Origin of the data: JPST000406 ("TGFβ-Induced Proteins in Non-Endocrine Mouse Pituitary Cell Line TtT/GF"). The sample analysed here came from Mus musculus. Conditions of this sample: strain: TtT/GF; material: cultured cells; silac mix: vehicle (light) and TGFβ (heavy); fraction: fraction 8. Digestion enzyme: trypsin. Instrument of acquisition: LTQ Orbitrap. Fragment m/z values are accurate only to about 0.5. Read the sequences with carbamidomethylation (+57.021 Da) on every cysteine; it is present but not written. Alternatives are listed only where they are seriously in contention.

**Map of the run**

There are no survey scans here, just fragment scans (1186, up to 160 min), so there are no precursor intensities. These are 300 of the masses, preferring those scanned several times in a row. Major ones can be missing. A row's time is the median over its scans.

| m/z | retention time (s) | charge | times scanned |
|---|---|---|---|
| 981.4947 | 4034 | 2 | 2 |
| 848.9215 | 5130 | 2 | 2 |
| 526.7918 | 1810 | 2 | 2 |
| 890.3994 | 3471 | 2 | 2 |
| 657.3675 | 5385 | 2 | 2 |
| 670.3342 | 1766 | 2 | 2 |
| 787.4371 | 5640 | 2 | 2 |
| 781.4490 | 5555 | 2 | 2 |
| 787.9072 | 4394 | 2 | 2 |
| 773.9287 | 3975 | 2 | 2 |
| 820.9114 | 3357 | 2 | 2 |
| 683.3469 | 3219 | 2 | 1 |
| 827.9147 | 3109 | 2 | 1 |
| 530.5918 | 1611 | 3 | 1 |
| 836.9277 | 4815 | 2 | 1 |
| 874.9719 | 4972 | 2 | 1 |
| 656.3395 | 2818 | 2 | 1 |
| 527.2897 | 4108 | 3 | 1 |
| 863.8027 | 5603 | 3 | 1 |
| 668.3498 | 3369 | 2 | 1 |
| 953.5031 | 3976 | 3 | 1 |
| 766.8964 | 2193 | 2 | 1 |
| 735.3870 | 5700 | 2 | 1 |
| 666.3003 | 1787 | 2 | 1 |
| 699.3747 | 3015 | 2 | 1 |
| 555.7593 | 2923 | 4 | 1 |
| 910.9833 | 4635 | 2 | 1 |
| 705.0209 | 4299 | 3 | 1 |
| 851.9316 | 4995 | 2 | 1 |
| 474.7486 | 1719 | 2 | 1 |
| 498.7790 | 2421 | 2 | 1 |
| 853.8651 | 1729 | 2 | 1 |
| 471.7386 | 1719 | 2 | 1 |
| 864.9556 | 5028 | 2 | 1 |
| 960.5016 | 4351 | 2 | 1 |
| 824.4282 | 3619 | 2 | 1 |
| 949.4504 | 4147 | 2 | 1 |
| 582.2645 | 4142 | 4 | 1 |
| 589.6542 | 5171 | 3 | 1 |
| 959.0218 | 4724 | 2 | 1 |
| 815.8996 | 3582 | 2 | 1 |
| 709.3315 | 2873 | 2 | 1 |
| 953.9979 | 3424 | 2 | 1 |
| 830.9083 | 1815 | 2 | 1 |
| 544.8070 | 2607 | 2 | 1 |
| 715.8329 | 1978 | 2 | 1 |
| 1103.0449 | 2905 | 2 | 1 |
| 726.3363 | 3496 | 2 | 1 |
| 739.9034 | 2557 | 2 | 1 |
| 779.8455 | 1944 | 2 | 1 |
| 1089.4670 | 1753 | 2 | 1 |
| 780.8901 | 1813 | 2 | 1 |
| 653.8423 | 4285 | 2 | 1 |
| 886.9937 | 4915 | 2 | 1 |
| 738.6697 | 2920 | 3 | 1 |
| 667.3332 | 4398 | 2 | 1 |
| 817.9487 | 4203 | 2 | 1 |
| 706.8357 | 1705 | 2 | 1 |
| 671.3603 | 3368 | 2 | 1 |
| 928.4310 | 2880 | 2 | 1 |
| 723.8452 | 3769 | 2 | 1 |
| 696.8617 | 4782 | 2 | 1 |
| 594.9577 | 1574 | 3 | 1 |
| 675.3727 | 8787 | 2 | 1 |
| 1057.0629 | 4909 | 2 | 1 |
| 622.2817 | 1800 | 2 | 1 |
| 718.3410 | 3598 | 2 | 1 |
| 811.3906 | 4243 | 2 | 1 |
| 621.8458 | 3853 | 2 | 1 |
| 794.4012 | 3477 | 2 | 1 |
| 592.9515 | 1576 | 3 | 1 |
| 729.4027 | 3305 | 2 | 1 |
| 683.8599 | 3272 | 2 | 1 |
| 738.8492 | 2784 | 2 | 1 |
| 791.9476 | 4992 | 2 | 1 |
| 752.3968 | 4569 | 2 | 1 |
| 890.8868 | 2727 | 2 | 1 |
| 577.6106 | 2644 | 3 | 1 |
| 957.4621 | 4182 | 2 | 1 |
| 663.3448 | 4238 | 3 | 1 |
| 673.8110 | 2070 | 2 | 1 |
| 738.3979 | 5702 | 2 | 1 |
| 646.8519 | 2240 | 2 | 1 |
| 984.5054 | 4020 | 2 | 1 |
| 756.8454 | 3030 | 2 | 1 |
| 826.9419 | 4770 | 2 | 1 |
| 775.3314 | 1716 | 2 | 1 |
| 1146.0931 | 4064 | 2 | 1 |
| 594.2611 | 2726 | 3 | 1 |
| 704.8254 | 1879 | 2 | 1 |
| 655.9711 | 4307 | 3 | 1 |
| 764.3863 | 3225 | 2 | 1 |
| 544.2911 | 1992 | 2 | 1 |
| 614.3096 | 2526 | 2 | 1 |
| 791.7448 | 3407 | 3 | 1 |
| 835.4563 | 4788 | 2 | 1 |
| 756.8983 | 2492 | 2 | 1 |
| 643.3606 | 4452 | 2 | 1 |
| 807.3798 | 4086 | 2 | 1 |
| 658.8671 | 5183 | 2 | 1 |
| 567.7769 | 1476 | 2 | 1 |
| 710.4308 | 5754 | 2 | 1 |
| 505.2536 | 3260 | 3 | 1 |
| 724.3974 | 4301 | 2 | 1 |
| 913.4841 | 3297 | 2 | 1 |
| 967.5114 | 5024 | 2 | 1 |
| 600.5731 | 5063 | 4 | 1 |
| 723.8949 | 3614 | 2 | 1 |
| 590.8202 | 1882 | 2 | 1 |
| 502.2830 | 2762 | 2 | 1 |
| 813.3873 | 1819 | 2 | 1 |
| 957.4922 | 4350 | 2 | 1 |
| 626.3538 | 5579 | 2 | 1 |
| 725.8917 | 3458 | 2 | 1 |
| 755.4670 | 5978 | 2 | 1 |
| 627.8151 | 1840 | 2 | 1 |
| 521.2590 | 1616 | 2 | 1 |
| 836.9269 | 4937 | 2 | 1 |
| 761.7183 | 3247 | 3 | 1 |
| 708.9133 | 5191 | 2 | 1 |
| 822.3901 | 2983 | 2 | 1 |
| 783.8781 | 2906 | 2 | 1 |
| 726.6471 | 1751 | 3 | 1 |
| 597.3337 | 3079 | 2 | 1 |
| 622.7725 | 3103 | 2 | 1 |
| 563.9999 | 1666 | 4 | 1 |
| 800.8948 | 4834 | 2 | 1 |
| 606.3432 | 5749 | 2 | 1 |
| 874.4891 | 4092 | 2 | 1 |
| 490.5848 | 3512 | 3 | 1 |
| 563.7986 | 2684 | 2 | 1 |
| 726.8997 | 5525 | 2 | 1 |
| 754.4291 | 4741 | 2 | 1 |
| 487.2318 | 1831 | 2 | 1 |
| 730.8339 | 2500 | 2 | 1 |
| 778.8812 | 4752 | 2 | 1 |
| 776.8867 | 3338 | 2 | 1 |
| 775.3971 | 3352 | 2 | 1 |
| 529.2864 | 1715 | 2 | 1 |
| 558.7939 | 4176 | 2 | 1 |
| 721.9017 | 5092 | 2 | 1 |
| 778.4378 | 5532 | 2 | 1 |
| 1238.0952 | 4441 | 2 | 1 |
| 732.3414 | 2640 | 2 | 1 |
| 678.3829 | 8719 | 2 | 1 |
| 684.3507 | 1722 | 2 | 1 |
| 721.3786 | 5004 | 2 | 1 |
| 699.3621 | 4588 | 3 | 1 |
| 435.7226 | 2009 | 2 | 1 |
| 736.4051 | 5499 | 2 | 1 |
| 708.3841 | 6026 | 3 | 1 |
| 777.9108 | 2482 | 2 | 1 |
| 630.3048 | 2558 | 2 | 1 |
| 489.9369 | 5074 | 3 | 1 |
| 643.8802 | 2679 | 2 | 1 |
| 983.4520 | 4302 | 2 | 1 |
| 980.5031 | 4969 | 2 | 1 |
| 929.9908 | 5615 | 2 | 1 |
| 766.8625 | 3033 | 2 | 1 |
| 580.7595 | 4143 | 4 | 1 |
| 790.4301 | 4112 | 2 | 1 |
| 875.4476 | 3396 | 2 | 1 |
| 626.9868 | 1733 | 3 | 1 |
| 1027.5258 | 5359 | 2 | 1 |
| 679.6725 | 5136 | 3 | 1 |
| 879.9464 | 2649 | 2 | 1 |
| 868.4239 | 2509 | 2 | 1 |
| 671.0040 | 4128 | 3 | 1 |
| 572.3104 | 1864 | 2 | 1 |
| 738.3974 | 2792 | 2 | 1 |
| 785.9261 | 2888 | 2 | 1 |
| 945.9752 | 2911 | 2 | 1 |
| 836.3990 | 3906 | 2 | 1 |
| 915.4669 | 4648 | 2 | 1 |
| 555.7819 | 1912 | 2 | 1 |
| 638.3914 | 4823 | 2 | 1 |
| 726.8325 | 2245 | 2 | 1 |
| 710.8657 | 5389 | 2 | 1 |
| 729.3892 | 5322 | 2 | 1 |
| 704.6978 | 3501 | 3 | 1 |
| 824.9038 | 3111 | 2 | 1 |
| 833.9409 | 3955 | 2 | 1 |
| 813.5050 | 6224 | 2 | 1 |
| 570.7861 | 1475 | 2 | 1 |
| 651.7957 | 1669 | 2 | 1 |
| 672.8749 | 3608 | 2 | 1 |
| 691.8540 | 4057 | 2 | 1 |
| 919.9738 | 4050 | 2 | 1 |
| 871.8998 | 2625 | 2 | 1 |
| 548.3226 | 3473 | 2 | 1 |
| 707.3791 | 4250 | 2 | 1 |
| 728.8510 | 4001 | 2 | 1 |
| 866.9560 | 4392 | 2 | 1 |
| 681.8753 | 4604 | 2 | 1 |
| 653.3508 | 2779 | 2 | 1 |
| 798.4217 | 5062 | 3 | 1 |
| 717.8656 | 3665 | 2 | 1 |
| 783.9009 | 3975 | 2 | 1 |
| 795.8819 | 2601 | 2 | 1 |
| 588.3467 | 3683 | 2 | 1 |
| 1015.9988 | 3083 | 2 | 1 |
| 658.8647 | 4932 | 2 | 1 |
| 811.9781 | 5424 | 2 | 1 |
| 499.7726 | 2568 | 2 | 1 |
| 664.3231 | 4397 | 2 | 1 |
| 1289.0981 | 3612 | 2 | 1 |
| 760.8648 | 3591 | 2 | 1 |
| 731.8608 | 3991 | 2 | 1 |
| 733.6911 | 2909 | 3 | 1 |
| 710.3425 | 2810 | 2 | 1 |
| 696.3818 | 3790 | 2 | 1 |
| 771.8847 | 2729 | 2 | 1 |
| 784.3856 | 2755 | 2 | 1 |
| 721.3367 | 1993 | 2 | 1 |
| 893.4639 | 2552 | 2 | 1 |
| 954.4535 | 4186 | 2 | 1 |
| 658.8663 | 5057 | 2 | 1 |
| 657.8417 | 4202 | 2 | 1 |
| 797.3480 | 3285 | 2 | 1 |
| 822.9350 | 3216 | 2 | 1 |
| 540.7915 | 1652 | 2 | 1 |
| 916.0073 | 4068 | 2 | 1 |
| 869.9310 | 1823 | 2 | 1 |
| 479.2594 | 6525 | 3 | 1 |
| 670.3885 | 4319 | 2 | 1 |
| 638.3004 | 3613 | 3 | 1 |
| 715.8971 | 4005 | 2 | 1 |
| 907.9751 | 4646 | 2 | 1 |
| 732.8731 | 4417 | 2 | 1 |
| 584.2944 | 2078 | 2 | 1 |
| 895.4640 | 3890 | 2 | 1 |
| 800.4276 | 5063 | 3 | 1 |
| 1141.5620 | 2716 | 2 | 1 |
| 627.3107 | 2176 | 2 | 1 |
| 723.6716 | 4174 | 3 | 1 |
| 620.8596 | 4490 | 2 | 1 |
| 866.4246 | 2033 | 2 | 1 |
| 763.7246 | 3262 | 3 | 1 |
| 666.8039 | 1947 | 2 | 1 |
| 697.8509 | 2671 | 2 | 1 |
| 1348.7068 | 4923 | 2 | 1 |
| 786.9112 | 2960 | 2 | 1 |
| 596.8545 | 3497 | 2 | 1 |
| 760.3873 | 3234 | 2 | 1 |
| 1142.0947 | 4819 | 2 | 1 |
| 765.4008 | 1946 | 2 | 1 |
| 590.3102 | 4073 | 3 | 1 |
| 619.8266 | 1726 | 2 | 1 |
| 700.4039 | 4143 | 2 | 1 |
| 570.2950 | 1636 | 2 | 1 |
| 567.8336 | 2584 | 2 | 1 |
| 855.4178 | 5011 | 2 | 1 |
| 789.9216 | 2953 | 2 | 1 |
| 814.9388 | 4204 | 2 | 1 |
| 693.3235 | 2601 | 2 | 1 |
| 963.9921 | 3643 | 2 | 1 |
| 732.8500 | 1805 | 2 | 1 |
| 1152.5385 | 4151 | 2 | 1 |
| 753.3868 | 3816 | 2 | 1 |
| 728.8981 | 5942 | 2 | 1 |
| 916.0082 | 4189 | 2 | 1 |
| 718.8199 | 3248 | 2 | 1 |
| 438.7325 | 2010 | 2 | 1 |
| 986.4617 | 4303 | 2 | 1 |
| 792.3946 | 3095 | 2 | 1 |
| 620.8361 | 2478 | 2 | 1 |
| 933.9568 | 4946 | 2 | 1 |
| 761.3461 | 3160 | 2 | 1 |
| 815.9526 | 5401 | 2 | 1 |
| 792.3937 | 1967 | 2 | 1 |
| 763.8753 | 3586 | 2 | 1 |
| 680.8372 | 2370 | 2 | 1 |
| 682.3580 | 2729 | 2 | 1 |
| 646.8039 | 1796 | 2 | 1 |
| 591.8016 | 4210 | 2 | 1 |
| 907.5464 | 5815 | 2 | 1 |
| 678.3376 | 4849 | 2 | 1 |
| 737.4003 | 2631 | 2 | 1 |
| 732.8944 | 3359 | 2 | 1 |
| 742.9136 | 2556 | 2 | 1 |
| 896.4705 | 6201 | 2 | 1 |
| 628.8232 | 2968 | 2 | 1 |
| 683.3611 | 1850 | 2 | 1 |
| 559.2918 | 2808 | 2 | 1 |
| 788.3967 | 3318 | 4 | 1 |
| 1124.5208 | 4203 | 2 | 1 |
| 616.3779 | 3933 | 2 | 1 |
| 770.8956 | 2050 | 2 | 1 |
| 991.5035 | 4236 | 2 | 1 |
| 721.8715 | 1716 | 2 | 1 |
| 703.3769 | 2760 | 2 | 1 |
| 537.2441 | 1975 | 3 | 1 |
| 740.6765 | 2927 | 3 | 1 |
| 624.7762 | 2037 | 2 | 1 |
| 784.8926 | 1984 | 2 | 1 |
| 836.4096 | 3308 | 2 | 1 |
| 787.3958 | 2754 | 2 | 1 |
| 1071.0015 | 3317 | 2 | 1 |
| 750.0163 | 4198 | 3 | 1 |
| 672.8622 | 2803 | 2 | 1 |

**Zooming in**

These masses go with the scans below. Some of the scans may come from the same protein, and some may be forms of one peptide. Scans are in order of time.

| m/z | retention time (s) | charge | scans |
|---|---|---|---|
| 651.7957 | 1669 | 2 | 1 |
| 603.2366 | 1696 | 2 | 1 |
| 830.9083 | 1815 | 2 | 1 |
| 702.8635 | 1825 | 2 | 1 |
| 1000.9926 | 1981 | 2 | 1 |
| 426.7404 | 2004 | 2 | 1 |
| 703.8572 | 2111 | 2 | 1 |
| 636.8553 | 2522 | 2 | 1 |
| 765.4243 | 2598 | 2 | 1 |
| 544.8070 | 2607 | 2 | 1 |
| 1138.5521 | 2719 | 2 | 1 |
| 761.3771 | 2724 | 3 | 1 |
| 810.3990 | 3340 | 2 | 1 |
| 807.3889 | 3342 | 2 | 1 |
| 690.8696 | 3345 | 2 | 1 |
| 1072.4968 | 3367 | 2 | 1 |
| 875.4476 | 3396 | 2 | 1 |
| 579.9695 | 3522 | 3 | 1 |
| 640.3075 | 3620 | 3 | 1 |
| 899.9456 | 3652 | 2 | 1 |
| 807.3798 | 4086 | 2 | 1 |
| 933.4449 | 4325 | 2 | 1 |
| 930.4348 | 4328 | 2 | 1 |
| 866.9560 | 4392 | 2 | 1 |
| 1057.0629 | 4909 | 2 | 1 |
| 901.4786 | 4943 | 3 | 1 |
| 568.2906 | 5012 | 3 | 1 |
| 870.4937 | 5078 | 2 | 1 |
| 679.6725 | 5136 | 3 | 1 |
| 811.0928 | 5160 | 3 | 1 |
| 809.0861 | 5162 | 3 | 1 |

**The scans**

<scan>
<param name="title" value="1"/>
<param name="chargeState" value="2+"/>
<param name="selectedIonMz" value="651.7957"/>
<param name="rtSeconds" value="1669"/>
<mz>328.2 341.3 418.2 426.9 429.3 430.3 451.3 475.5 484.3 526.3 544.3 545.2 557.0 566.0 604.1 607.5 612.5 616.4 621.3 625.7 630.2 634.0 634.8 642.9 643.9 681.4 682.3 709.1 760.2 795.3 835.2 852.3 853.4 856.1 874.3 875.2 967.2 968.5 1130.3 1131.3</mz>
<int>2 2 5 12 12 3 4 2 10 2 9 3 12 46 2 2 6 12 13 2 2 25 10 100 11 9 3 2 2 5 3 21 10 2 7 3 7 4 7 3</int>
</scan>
Suggested sequence: ATYDGNHDTFR(+6.02) 99%
Labelled peaks: y2 328.2; y5^2+ 341.3; y7^2+ 426.9; y3 429.3; y3 M+1 430.3; b4 451.3; y8^2+ 484.3; y4-18 526.3; y4 544.3; y4 M+1 545.2; y9^2+ 566.0; b6-18 604.1; y10^2+ 616.4; p-18^2+ 642.9; y5 681.4; y5 M+1 682.3; y6 795.3; y7-17 835.2; y7 852.3; y7 M+1 853.4; b8-18 856.1; b8 874.3; b8 M+1 875.2; y8 967.2; y9 1130.3; y9 M+1 1131.3

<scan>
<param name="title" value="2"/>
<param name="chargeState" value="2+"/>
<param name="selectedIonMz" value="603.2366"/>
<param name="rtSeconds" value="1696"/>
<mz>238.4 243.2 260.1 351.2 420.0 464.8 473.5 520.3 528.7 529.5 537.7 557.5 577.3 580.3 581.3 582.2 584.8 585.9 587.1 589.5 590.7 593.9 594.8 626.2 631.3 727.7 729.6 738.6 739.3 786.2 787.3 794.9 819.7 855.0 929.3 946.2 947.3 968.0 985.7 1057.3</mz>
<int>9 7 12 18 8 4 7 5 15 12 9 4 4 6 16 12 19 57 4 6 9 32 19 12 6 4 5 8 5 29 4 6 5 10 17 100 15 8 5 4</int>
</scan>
Suggested sequence: MQCCCDLGR(+6.02) 99%
Labelled peaks: y2 238.4; b2-17 243.2; b2 260.1; y3 351.2; b3 420.0; y7^2+ 473.5; y8-18^2+ 528.7; y8^2+ 537.7; b4 580.3; p-18^2+ 593.9; y5 626.2; y6 786.2; y6 M+1 787.3; b6 855.0; y7-17 929.3; y7 946.2; y7 M+1 947.3; b7 968.0; y8-17 1057.3

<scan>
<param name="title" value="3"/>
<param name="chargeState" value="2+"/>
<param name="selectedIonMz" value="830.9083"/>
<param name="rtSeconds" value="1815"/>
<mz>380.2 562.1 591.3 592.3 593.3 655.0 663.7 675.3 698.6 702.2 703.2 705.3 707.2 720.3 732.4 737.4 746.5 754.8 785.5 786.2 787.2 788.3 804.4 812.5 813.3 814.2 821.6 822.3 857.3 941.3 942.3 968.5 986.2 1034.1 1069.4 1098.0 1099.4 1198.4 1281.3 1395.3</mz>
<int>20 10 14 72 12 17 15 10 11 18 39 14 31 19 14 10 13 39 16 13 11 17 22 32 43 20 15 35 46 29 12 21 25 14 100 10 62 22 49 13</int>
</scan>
Suggested sequence: SCSQVLEHQPDNIK(+6.02) 99%
Labelled peaks: y3 380.2; b5 562.1; y5 592.3; y5 M+1 593.3; y11-18^2+ 655.0; y11^2+ 663.7; b6 675.3; y6-18 702.2; y6-17 703.2; y12^2+ 707.2; y6 720.3; b13^2+ 754.8; b7 804.4; p-18^2+ 821.6; y7 857.3; b8 941.3; b8 M+1 942.3; y8 986.2; b9 1069.4; y9 1099.4; y10 1198.4; b11 1281.3; b12 1395.3

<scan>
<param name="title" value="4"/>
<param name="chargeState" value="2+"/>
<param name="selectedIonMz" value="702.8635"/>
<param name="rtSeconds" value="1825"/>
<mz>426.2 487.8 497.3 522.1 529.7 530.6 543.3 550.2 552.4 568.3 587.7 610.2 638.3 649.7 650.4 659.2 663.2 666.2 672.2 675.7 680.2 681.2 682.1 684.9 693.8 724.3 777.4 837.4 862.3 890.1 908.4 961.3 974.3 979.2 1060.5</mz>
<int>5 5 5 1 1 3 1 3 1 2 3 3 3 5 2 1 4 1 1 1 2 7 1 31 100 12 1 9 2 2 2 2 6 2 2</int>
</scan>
Suggested sequence: ETAEHLNLAGTSR(+6.02) 99%
Labelled peaks: y4 426.2; y9^2+ 487.8; y5 497.3; b5-18 550.2; b5 568.3; y11^2+ 587.7; y6 610.2; y12^2+ 638.3; b6-18 663.2; b6 681.2; b6 M+1 682.1; p-18^2+ 693.8; y7 724.3; y8 837.4; b8 908.4; y9 974.3

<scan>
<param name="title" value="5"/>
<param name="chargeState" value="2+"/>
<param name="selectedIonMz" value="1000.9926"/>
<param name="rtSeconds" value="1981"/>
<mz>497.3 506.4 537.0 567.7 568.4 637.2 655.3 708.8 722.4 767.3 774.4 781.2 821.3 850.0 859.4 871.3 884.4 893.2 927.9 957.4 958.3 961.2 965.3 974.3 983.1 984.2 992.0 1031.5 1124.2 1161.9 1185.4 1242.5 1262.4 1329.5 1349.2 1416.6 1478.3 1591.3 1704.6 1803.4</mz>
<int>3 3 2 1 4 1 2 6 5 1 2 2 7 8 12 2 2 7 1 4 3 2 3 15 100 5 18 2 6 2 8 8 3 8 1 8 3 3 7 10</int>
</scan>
Suggested sequence: QSSGPGASSGPGGDHSELIVR(+6.02) 99%
Labelled peaks: b6-17 497.3; y4 506.4; y14^2+ 708.8; y6 722.4; y17^2+ 821.3; y18^2+ 850.0; y7 859.4; y19^2+ 893.2; y8-17 957.4; y8-17 M+1 958.3; y8 974.3; p-18^2+ 992.0; y9 1031.5; b14-18 1124.2; y11 1185.4; y12 1242.5; b15-17 1262.4; y13 1329.5; y14 1416.6; b17-17 1478.3; b18-17 1591.3; b19-17 1704.6

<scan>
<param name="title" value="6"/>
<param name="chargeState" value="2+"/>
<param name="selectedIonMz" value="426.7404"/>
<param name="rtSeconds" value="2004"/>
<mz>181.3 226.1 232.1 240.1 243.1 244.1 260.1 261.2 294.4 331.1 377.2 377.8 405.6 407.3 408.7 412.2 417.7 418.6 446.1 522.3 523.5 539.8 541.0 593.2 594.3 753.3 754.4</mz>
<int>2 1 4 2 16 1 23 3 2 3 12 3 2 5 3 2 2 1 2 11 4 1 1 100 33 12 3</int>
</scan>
Suggested sequence: VCADLIR(+6.02) 99%
Labelled peaks: y1 181.3; a2 232.1; b2-17 243.1; b2 260.1; b3 331.1; y6^2+ 377.2; y3 407.3; b4 446.1; y4 522.3; y4 M+1 523.5; y5 593.2; y5 M+1 594.3; y6 753.3; y6 M+1 754.4

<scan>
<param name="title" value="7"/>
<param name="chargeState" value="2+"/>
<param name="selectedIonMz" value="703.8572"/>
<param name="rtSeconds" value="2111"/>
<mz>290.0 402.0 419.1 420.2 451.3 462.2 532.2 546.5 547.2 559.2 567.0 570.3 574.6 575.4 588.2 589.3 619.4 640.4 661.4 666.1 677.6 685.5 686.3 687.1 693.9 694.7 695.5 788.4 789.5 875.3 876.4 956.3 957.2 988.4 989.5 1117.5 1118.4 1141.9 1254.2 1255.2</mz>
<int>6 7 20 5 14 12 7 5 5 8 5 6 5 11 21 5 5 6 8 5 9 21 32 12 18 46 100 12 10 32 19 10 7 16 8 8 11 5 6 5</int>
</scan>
Suggested sequence: CEELSSLHGQLK(+6.02) 99%
Labelled peaks: b2 290.0; b3-17 402.0; b3 419.1; b3 M+1 420.2; y4 451.3; b4 532.2; y10^2+ 559.2; y5-18 570.3; y5 588.2; y5 M+1 589.3; p-18^2+ 694.7; y7 788.4; y8 875.3; y8 M+1 876.4; b8 956.3; b8 M+1 957.2; y9 988.4; y9 M+1 989.5; y10 1117.5; b11 1254.2; b11 M+1 1255.2

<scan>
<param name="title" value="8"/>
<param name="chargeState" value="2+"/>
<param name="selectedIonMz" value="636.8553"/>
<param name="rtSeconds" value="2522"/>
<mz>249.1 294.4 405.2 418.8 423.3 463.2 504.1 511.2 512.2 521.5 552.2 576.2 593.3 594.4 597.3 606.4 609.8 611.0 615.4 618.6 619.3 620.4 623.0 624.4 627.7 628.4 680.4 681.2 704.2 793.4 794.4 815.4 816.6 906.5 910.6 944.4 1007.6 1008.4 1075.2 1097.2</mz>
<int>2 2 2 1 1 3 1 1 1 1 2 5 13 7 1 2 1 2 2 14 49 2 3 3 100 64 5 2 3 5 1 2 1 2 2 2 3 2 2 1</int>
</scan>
Suggested sequence: QHTLLQEELR(+6.02) 99%
Labelled peaks: b4-17 463.2; y4 552.2; b5-17 576.2; b5 593.3; b5 M+1 594.4; p-18^2+ 627.7; y5 680.4; y5 M+1 681.2; b6-17 704.2; y6 793.4; y6 M+1 794.4; y8 1007.6; y8 M+1 1008.4

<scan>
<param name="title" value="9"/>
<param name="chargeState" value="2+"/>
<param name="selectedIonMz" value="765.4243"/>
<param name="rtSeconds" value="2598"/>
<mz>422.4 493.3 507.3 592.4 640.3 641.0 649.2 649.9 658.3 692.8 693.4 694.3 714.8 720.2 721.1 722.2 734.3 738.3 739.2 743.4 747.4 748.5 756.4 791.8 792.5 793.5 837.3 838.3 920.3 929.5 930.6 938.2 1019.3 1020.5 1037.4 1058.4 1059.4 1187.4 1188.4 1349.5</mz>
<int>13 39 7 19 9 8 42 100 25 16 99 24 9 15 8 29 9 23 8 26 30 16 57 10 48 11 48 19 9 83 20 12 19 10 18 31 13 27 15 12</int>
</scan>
Suggested sequence: TLQEEHVTVAQLR(+6.02) 99%
Labelled peaks: y3 422.4; y4 493.3; y5 592.4; y11^2+ 658.3; y6 693.4; y6 M+1 694.3; y12^2+ 714.8; b6-18 720.2; b6-18 M+1 721.1; b6 738.3; b6 M+1 739.2; p-18^2+ 756.4; y7 792.5; y7 M+1 793.5; b7 837.3; b7 M+1 838.3; b8-18 920.3; y8 929.5; y8 M+1 930.6; b8 938.2; b9-18 1019.3; b9 1037.4; y9 1058.4; y9 M+1 1059.4; y10 1187.4; y10 M+1 1188.4; b12 1349.5

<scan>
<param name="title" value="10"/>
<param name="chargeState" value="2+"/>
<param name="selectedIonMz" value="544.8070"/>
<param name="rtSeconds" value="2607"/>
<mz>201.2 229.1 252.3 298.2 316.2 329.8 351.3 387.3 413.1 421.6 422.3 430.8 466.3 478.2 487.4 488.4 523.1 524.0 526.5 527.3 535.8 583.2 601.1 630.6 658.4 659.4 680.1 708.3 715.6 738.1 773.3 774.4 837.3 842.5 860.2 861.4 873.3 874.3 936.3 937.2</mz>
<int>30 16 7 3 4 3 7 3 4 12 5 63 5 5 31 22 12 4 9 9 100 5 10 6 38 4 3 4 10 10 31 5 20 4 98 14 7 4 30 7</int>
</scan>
Suggested sequence: DLSDGIHVVK(+6.02) 99%
Labelled peaks: a2 201.2; b2 229.1; y2 252.3; b3-18 298.2; b3 316.2; y6^2+ 329.8; y3 351.3; y7^2+ 387.3; b4-18 413.1; y8-18^2+ 421.6; y8^2+ or b4 430.8; y9^2+ 487.4; p-18^2+ 535.8; b6 601.1; y6 658.4; y6 M+1 659.4; b7 738.1; y7 773.3; y7 M+1 774.4; b8 837.3; y8-18 842.5; y8 860.2; b9 936.3; b9 M+1 937.2

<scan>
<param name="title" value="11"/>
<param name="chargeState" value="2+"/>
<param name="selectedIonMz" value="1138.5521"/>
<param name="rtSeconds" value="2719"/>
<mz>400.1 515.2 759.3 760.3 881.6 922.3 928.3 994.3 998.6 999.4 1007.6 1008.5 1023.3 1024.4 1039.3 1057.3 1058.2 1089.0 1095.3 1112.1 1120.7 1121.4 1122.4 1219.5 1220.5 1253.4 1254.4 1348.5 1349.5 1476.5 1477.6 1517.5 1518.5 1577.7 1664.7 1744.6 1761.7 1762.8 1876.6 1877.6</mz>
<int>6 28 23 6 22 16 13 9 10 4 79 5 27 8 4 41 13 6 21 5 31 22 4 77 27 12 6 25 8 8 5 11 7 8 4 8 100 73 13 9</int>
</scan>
Suggested sequence: VYHDPSTQEPVTYSQLQQR 99%
Labelled peaks: b3 400.1; b4 515.2; y6 759.3; y6 M+1 760.3; y15^2+ 881.6; y7 922.3; b8 928.3; y17-18^2+ 998.6; y17^2+ 1007.6; y8 1023.3; y8 M+1 1024.4; b9-18 1039.3; b9 1057.3; b9 M+1 1058.2; y18^2+ 1089.0; y10 1219.5; y10 M+1 1220.5; b11 1253.4; b11 M+1 1254.4; y11 1348.5; y11 M+1 1349.5; y12 1476.5; y12 M+1 1477.6; b13 1517.5; b13 M+1 1518.5; y13 1577.7; y14 1664.7; y15-17 1744.6; y15 1761.7; y15 M+1 1762.8; y16 1876.6; y16 M+1 1877.6

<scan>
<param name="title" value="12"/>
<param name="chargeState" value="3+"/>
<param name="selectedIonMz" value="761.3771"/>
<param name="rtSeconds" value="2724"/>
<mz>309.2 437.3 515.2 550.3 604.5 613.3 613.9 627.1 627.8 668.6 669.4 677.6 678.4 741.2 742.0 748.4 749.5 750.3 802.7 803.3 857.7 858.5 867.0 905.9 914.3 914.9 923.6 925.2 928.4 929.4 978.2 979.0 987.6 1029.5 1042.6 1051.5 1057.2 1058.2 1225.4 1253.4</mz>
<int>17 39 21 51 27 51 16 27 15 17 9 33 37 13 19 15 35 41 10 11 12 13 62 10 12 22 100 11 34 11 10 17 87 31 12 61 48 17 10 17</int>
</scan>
Against scan 11, this peptide measures about 6.02 Da heavier. Recurring here: scan 11's b4, b9 and b11. Shifted by that mass: scan 11's y8 to 1029.5.
Suggested sequence: VYHDPSTQEPVTYSQLQQR(+6.02) 99%
Labelled peaks: y2 309.2; y3 437.3; b4 515.2; y4 550.3; y10-18^2+ 604.5; y10^2+ 613.3; b11^2+ 627.1; b12^2+ or y11^2+ 677.6; y5 678.4; y12^2+ 742.0; y6-17 748.4; b13-18^2+ 750.3; b14^2+ 803.3; b15^2+ 867.0; b16-17^2+ or b16-18^2+ 914.9; b16^2+ 923.6; y7 or b8 928.4; b17-17^2+ or b17-18^2+ 979.0; b17^2+ 987.6; y8 1029.5; b18-18^2+ 1042.6; b18^2+ 1051.5; b9 1057.2; b9 M+1 1058.2; b11 1253.4

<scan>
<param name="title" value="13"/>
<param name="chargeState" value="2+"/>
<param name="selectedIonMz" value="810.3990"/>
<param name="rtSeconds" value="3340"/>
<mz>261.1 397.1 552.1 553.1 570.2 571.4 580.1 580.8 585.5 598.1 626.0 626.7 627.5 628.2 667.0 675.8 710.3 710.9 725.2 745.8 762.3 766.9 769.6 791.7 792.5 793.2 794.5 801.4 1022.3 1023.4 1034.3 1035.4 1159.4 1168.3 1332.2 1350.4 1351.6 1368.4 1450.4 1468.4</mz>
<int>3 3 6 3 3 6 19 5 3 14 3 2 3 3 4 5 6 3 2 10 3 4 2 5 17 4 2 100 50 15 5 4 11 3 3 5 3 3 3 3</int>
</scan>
Suggested sequence: EAMEHPYFYTVVK(+6.02) 99%
Labelled peaks: a5 570.2; b5-18 580.1; b5 598.1; a6 667.0; y11^2+ 710.3; y12^2+ 745.8; y6 762.3; p-18^2+ 801.4; y8 1022.3; y8 M+1 1023.4; y9 1159.4; b9 1168.3; b11-18 1350.4; b11-18 M+1 1351.6; b11 1368.4

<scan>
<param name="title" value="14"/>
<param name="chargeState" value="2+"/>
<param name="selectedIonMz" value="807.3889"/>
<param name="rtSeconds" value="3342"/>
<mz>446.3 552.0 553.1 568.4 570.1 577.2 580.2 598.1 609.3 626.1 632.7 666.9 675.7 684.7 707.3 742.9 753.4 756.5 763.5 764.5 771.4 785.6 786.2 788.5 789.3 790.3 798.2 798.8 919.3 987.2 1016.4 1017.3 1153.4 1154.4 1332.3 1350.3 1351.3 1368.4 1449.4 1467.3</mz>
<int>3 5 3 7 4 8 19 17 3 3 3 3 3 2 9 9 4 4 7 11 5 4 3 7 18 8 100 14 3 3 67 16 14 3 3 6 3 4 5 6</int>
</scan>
Compared with scan 13, this peptide measures about 6.02 Da lighter. Recurring here: that scan's b5 and b11. Shifted by that mass, divided by the ion's charge: scan 13's y8 to 1016.4, y9 to 1153.4, y11^2+ to 707.3, y12^2+ to 742.9.
Suggested sequence: EAMEHPYFYTVVK 99%
Labelled peaks: y4 446.3; a5 570.1; y9^2+ 577.2; b5-18 580.2; b5 598.1; y5 609.3; y10-18^2+ 632.7; b11^2+ 684.7; y11^2+ 707.3; y12^2+ 742.9; p-18^2+ 798.2; y7 919.3; b8-18 987.2; y8 1016.4; y8 M+1 1017.3; y9 1153.4; y9 M+1 1154.4; b11-18 1350.3; b11-18 M+1 1351.3; b11 1368.4; b12-18 1449.4

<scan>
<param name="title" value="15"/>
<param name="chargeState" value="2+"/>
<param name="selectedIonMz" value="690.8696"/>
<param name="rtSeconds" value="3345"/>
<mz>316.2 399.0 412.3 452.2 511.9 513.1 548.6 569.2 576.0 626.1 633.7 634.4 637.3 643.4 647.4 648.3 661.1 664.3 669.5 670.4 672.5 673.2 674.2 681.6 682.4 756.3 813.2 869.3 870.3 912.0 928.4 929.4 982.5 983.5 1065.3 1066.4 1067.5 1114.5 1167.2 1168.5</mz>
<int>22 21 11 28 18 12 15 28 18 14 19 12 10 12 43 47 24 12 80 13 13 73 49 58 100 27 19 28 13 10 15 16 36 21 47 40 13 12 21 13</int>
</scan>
Suggested sequence: LVELLMHNDYK(+6.02) 98%
Labelled peaks: y2 316.2; y10^2+ 634.4; y5-18 664.3; p-18^2+ 681.6; y6 813.2

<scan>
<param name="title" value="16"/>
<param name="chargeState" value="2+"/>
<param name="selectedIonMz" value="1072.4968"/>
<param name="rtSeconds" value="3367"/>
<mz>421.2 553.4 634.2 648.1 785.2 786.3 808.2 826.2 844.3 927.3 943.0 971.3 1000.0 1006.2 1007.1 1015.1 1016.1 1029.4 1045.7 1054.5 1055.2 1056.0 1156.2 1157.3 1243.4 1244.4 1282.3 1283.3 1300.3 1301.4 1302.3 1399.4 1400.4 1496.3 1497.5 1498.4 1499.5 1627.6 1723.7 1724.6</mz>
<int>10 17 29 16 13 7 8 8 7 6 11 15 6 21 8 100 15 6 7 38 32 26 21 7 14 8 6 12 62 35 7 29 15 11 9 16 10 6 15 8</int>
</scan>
Suggested sequence: DGSGSIEVVGSGQWHNINCK 99%
Labelled peaks: y3 421.2; y5 648.1; y6 785.2; y6 M+1 786.3; b9-18 826.2; b9 844.3; y17^2+ 943.0; y7 971.3; y19^2+ 1015.1; y9 1156.2; y9 M+1 1157.3; y10 1243.4; y10 M+1 1244.4; y11-18 1282.3; y11-17 1283.3; y11 1300.3; y11 M+1 1301.4; y12 1399.4; y12 M+1 1400.4; b15 1496.3; y13 1498.4; y13 M+1 1499.5; y14 1627.6; b17 or y15-17 1723.7

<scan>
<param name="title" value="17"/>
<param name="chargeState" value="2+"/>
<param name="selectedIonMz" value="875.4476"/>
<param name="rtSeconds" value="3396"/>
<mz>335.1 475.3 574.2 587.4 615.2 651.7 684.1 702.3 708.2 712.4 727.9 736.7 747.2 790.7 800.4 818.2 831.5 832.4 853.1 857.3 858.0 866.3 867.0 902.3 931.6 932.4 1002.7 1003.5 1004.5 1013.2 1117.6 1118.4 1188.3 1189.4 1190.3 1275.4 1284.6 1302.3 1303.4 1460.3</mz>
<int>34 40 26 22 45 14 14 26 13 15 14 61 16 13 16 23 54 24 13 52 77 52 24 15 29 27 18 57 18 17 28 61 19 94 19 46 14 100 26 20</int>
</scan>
Suggested sequence: NYGILADATEQVGQHK(+6.02) 99%
Labelled peaks: b3 335.1; y4 475.3; y5 574.2; b6-17 615.2; y12^2+ 651.7; y6 702.3; y13^2+ 708.2; y14-18^2+ 727.9; y14^2+ 736.7; b7 747.2; b8-18 800.4; b8 818.2; y7 831.5; y7 M+1 832.4; p-18^2+ 866.3; b9-17 902.3; y9 1003.5; y9 M+1 1004.5; y10 1118.4; y11 1189.4; y11 M+1 1190.3; b12 1275.4; y12-18 1284.6; y12 1302.3; y12 M+1 1303.4

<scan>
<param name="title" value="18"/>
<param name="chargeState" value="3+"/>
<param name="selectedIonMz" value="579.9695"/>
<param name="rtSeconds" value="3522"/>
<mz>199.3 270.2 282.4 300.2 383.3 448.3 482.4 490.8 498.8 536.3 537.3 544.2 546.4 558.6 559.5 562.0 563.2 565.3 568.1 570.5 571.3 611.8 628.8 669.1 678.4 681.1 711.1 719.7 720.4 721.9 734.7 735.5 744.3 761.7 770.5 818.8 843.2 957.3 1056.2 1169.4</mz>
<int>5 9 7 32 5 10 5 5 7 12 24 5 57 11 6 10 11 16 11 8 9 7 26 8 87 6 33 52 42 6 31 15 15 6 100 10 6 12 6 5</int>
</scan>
Suggested sequence: TPALVFEHVNNTDFK(+6.02) 99%
Labelled peaks: b2 199.3; b3 270.2; y2 300.2; b4 383.3; b8^2+ 448.3; b5 482.4; y8^2+ 490.8; b11^2+ 611.8; y10^2+ 628.8; y11^2+ 678.4; b13-18^2+ 711.1; b13^2+ 719.7; y12^2+ 734.7; y6 744.3; y13^2+ 770.5; y14^2+ 818.8; y7 843.2

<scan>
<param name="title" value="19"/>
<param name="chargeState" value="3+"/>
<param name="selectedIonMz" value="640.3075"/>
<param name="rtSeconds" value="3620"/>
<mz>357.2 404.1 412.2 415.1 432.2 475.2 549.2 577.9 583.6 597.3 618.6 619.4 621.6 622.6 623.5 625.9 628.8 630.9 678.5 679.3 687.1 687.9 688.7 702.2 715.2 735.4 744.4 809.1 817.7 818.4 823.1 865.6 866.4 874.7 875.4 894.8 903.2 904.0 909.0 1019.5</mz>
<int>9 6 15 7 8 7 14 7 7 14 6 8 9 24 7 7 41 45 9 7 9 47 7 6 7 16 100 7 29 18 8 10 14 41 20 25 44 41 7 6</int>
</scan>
Suggested sequence: IGNFLNYGSHTGDADGFK(+6.02) 99%
Labelled peaks: y3 357.2; b4 432.2; y11^2+ 549.2; y12^2+ 630.9; y13^2+ 687.9; y7 715.2; y14-18^2+ 735.4; y14^2+ 744.4; y15-18^2+ 809.1; y15^2+ 817.7; y16-17^2+ or y16-18^2+ 866.4; y16^2+ 874.7; y17^2+ 903.2

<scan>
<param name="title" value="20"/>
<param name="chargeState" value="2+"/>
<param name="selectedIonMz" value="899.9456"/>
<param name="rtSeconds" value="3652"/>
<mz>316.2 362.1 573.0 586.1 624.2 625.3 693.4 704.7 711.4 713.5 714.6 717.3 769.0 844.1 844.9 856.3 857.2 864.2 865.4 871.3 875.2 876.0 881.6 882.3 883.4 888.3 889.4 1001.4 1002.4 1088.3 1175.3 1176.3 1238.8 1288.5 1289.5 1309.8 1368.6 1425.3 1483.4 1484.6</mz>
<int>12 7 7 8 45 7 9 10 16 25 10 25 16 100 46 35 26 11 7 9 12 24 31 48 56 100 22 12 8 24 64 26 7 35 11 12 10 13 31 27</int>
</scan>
Suggested sequence: MLEHLSSLPTQMDYK(+6.02) 99%
Labelled peaks: y2 316.2; b5 624.2; b5 M+1 625.3; b6 711.4; y12^2+ 713.5; y13-18^2+ 769.0; y7-17 871.3; y7 888.3; y7 M+1 889.4; y8 1001.4; y8 M+1 1002.4; y9 1088.3; y10 1175.3; y10 M+1 1176.3; y11 1288.5; y11 M+1 1289.5; b12 1368.6; y12 1425.3; b13 1483.4; b13 M+1 1484.6

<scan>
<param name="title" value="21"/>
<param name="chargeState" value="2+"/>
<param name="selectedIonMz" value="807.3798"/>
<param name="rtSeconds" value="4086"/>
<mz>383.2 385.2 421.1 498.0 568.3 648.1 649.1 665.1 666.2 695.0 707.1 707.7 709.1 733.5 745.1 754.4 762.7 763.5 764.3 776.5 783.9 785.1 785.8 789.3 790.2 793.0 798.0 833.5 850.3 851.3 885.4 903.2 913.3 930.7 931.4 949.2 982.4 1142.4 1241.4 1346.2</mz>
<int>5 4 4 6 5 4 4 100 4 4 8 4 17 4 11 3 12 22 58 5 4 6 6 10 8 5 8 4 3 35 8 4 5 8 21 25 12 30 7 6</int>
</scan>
Suggested sequence: SLTAVCMWPGQDSR(+6.02) 99%
Labelled peaks: y3 383.2; y5 568.3; y6 665.1; y6 M+1 666.2; y13^2+ 764.3; y7 851.3; b8-18 931.4; b8 949.2; y8 982.4; y9 1142.4; y10 1241.4

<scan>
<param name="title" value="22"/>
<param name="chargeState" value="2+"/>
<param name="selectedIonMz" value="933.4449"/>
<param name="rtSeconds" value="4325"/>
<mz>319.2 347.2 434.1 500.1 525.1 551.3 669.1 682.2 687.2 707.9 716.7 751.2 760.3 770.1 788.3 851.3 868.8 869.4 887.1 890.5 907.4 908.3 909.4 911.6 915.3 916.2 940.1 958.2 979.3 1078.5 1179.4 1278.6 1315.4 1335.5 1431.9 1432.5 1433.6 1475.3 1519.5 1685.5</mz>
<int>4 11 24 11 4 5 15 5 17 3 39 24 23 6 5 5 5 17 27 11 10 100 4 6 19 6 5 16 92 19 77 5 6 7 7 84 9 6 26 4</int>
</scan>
Suggested sequence: CWSPGVTVAPEMCPIR(+6.02) 99%
Labelled peaks: a2 319.2; b2 347.2; b3 434.1; y4 551.3; b6-18 669.1; y5 682.2; b6 687.2; y13-18^2+ 707.9; y13^2+ 716.7; y14-18^2+ 751.2; y14^2+ or a7 760.3; b7-18 770.1; b7 788.3; b8-18 869.4; b8 887.1; y7 908.3; y7 M+1 909.4; b9-18 940.1; b9 958.2; y8 979.3; y9 1078.5; y10 1179.4; y11 1278.6; b12 1315.4; y12 1335.5; y13 1432.5; y13 M+1 1433.6; b13 1475.3; y14 1519.5; b15 1685.5

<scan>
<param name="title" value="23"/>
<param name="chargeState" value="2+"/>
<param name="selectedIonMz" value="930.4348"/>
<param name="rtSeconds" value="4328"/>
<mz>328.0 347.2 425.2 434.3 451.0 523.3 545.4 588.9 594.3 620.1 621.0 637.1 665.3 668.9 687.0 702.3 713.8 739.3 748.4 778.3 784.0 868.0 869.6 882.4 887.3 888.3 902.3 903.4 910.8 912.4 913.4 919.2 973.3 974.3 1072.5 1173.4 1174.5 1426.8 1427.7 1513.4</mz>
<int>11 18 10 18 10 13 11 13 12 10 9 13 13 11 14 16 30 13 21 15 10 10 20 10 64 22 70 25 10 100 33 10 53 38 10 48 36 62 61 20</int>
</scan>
Compared with scan 22, the neutral mass is about 6.02 Da lighter. Shared peaks include that scan's b2, b3, b6 and b8. Shifted by that mass: scan 22's y4 to 545.4, y7 to 902.3, y8 to 973.3, y9 to 1072.5, y10 to 1173.4.
Suggested sequence: CWSPGVTVAPEMCPIR 99%
Labelled peaks: b2 347.2; b3 434.3; y4 545.4; y11^2+ 637.1; y12^2+ 665.3; b6 687.0; y13^2+ 713.8; y14-18^2+ 748.4; b8 887.3; b8 M+1 888.3; y7 902.3; y7 M+1 903.4; y8 973.3; y8 M+1 974.3; y9 1072.5; y10 1173.4; y10 M+1 1174.5; y13 1426.8; y13 M+1 1427.7; y14 1513.4

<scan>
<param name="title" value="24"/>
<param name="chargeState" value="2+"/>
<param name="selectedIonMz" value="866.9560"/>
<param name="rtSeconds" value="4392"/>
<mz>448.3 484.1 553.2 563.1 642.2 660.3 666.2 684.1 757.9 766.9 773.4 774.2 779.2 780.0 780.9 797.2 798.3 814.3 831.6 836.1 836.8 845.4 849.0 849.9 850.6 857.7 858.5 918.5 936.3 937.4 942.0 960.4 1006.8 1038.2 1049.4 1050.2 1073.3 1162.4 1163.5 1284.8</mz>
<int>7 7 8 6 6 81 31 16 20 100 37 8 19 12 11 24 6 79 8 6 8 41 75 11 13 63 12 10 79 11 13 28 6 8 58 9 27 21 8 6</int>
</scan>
Suggested sequence: EAPCILIYIPDGHTK(+6.02) 99%
Labelled peaks: y4 448.3; b5-18 553.2; y5 563.1; y6-18 642.2; y6 660.3; b6-18 666.2; b6 684.1; y13-18^2+ 757.9; y13^2+ 766.9; y7 773.4; y7 M+1 774.2; b7-18 779.2; b7-18 M+1 780.0; b7 797.2; b7 M+1 798.3; p-18^2+ 857.7; y8 936.3; y8 M+1 937.4; b8 960.4; y9 1049.4; y9 M+1 1050.2; b9 1073.3; y10 1162.4; y10 M+1 1163.5

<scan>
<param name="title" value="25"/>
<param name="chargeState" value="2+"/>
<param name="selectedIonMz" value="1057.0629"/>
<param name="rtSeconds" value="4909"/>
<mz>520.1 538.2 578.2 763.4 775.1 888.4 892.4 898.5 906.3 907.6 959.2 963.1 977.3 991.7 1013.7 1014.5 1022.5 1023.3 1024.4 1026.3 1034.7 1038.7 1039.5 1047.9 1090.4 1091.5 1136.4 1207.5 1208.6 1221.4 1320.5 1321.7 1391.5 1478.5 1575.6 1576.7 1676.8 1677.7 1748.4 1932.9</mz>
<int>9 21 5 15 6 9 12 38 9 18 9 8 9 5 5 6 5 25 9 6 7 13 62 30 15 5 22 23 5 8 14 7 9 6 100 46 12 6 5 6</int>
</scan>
Suggested sequence: EVHANIEETIKPLGGNVHR 90%
Labelled peaks: b7-18 775.1; b17-18^2+ 892.4; y9 977.3; b9 1023.3; b9 M+1 1024.4; p-18^2+ 1047.9; y10 1090.4; y10 M+1 1091.5; b10 1136.4; y12 1320.5; y15 1676.8; y15 M+1 1677.7

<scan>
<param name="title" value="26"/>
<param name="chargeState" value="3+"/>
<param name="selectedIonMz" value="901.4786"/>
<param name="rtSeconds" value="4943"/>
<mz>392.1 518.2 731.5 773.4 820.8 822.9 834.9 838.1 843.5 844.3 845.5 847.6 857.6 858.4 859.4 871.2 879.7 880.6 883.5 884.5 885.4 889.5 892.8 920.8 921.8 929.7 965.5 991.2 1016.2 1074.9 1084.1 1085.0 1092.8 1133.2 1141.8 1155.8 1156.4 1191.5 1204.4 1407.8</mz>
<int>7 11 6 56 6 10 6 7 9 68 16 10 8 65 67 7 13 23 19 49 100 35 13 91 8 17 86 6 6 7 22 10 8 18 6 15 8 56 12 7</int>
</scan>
Suggested sequence: AFLADPSAFAAAAPAAAATTAAPAAAAAPAK(+6.02) 80%
Labelled peaks: y4 392.1; b5 518.2; y9 or b8 773.4; y20^2+ 820.8; b19-18^2+ 834.9; y10 844.3; y21-18^2+ 847.6; b20-18^2+ 885.4; b21^2+ 929.7; y23^2+ or b22^2+ 965.5; b10 991.2; y12 1016.2; y26-18^2+ 1084.1; y26^2+ 1092.8; b27^2+ 1155.8; b28^2+ 1191.5; b13 1204.4

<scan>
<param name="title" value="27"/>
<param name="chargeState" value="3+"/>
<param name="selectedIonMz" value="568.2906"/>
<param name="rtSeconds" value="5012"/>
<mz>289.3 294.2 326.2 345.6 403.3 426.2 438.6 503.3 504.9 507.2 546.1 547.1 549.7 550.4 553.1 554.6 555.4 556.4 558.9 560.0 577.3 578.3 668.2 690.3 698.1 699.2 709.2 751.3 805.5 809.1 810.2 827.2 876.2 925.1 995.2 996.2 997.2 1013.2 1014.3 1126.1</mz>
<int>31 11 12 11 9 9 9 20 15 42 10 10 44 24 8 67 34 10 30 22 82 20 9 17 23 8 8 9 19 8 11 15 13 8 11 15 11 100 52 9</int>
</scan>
Suggested sequence: NSSYFVEWIPNNVK(+6.02) 99%
Labelled peaks: y5^2+ 289.3; y6^2+ 345.6; y7^2+ 438.6; y8^2+ 503.3; b8^2+ 507.2; y9^2+ 553.1; b9-18^2+ 554.6; y5 577.3; y5 M+1 578.3; y6 690.3; b6 698.1; b6 M+1 699.2; y12^2+ 751.3; b7-18 809.1; b7 827.2; b8-18 995.2; b8 1013.2; b8 M+1 1014.3

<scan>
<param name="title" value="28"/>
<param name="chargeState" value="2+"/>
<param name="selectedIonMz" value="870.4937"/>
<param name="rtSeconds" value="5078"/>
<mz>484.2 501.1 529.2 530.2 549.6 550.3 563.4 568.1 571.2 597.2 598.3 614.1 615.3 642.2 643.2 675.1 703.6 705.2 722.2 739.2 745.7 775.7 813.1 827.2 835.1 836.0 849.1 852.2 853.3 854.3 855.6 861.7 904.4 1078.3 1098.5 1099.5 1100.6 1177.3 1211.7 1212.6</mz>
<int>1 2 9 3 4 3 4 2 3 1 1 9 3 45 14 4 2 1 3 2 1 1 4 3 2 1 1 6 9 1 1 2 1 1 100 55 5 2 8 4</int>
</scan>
Suggested sequence: DYLHLPPEIVPATLR(+6.02) 99%
Labelled peaks: b4 529.2; b4 M+1 530.2; y10^2+ 549.6; y5 563.4; a5 614.1; b5 642.2; b5 M+1 643.2; b6 739.2; y10 1098.5; y10 M+1 1099.5; y11 1211.7; y11 M+1 1212.6

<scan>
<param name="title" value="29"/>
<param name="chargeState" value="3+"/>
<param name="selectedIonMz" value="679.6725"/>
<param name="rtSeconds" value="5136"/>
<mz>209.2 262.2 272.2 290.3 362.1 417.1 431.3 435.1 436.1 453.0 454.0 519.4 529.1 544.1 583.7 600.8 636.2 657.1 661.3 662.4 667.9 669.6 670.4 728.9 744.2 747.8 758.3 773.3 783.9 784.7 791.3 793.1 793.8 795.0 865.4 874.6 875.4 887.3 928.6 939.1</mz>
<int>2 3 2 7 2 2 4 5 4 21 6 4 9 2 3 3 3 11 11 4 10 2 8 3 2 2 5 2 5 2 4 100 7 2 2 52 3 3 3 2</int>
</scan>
Suggested sequence: CEYPAACNALETLLIHR(+6.02) 99%
Labelled peaks: y3 431.3; b3 453.0; b3 M+1 454.0; y14^3+ 529.1; y4 544.1; y5 657.1; y6 758.3; y14^2+ 793.1; y15^2+ 874.6; y7 887.3

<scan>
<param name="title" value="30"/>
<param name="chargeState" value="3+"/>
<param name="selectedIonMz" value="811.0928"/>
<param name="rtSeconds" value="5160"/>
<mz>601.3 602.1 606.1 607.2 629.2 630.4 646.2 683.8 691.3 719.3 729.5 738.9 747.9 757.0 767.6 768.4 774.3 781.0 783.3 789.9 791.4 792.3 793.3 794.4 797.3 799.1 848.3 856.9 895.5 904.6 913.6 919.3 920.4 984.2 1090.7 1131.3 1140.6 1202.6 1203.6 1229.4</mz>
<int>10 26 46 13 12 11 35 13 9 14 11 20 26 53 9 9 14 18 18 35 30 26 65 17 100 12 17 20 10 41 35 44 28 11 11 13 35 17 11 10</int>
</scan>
Suggested sequence: FHDSSSPLLTSGPSVAELPWAVK(+6.02) 90%
Labelled peaks: y11^2+ 602.1; y5 or b12-18^2+ 606.1; y12^2+ 630.4; y6 719.3; b15-18^2+ 747.9; b15^2+ 757.0; y15^2+ 781.0; b16-18^2+ 783.3; y7 848.3; b17^2+ 856.9; b18^2+ 913.6; y8 919.3; y8 M+1 920.4; b21^2+ 1090.7; b22^2+ 1140.6; y11 1202.6; y11 M+1 1203.6; b12 1229.4

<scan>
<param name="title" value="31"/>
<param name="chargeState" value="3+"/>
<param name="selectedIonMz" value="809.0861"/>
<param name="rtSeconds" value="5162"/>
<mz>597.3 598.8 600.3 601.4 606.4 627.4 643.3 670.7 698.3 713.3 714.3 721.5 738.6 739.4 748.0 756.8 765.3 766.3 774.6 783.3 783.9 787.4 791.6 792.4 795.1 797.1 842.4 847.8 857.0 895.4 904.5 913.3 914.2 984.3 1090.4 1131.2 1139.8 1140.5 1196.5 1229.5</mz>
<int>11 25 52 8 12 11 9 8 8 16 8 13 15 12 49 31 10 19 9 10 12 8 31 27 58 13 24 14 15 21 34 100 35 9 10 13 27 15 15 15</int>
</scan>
Compared with scan 30, this peptide measures about 6.02 Da lighter. Recurring here: that scan's b12, b15^2+, b17^2+, b21^2+ and b22^2+. Shifted by that mass, divided by the ion's charge: that scan's y6 to 713.3, y7 to 842.4, y11 to 1196.5, y11^2+ to 598.8, y12^2+ to 627.4.
Suggested sequence: FHDSSSPLLTSGPSVAELPWAVK 90%
Labelled peaks: y11^2+ 598.8; y5 600.3; y5 M+1 601.4; b12-18^2+ 606.4; y12^2+ 627.4; y13^2+ 670.7; b14-18^2+ 698.3; y6 713.3; y6 M+1 714.3; y14^2+ 721.5; b15-18^2+ 748.0; b15^2+ 756.8; b16-18^2+ 783.3; y7 842.4; b17-18^2+ 847.8; b17^2+ 857.0; y8-18 895.4; b18-18^2+ 904.5; y8 or b18^2+ 913.3; b9 984.3; b21^2+ 1090.4; b22^2+ 1140.5; y11 1196.5; b12 1229.5

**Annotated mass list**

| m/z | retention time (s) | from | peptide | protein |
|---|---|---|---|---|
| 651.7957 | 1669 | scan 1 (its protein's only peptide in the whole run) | ATYDGNHDTFR(+6.02) | Kdelr2 (or a close relative) (rests on one peptide) |
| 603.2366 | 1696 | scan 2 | MQCCCDLGR(+6.02) | Fbn1 |
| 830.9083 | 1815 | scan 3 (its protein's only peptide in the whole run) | SCSQVLEHQPDNIK(+6.02) | Fkbp8 (rests on one peptide) |
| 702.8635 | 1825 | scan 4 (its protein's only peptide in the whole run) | ETAEHLNLAGTSR(+6.02) | Ppfibp1 (rests on one peptide) |
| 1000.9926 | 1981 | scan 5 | QSSGPGASSGPGGDHSELIVR(+6.02) | a variant or close relative of Eef1d |
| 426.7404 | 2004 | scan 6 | VCADLIR(+6.02) | Rps20 |
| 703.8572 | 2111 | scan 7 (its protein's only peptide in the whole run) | CEELSSLHGQLK(+6.02) | Rrbp1 (rests on one peptide) |
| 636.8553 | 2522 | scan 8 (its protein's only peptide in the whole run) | QHTLLQEELR(+6.02) | Arhgef2 (rests on one peptide) |
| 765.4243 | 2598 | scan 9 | TLQEEHVTVAQLR(+6.02) | Plec |
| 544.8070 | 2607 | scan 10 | DLSDGIHVVK(+6.02) | Ckap4 |
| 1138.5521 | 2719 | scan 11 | VYHDPSTQEPVTYSQLQQR | Plec |
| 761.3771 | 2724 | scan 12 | VYHDPSTQEPVTYSQLQQR(+6.02) | Plec |
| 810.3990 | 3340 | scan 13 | EAMEHPYFYTVVK(+6.02) | Csnk2a1 |
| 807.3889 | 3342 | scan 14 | EAMEHPYFYTVVK | Csnk2a1 |
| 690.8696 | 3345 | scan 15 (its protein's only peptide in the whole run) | LVELLMHNDYK(+6.02) | Kpna1 (or a close relative) (rests on one peptide) |
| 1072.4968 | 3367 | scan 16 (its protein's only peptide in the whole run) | DGSGSIEVVGSGQWHNINCK | Ifi205a (or a close relative) (rests on one peptide) |
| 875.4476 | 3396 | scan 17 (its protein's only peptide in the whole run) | NYGILADATEQVGQHK(+6.02) | Api5 (rests on one peptide) |
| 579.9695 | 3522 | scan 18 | TPALVFEHVNNTDFK(+6.02) | Csnk2a1 |
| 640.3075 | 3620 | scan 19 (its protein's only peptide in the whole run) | IGNFLNYGSHTGDADGFK(+6.02) | Inf2 (rests on one peptide) |
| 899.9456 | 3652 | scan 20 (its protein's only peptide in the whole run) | MLEHLSSLPTQMDYK(+6.02) | Spcs1 (rests on one peptide) |
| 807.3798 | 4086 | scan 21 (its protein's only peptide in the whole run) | SLTAVCMWPGQDSR(+6.02) | Slc29a1 (rests on one peptide) |
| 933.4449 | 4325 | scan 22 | CWSPGVTVAPEMCPIR(+6.02) | Fbn1 |
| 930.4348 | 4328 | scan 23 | CWSPGVTVAPEMCPIR | Fbn1 |
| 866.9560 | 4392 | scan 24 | EAPCILIYIPDGHTK(+6.02) | Eprs1 |
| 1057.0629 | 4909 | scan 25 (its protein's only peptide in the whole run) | EVHANIEETIKPLGGNVHR | Vcan (rests on one peptide) |
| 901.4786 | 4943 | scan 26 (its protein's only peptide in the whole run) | AFLADPSAFAAAAPAAAATTAAPAAAAAPAK(+6.02) (uncertain) | Rplp0, if the peptide is right (rests on one peptide) |
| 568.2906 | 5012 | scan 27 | NSSYFVEWIPNNVK(+6.02) | Tubb4b (or a close relative) |
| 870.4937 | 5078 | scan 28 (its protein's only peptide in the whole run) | DYLHLPPEIVPATLR(+6.02) | Rps10 (rests on one peptide) |
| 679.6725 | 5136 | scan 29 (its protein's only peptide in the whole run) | CEYPAACNALETLLIHR(+6.02) | Aldh18a1 (rests on one peptide) |
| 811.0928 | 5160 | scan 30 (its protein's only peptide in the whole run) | FHDSSSPLLTSGPSVAELPWAVK(+6.02) | Eps15 (rests on one peptide) |
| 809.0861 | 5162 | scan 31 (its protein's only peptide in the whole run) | FHDSSSPLLTSGPSVAELPWAVK | Eps15 (rests on one peptide) |

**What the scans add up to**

- Scans 2, 22 and 23: 2 peptides of Fibrillin-1 (Fbn1, Q61554). These scans cover residues 356-380 of its 2873 residues.
- Scans 9, 11 and 12: 2 peptides of Plectin (Plec, Q9QXS1). These scans cover residues 1740-1752 and 3324-3342 of its 4691 residues.
- Scans 13, 14 and 18: 2 peptides of Casein kinase II subunit alpha (Csnk2a1, Q60737). These scans cover residues 108-122 and 317-329 of its 391 residues.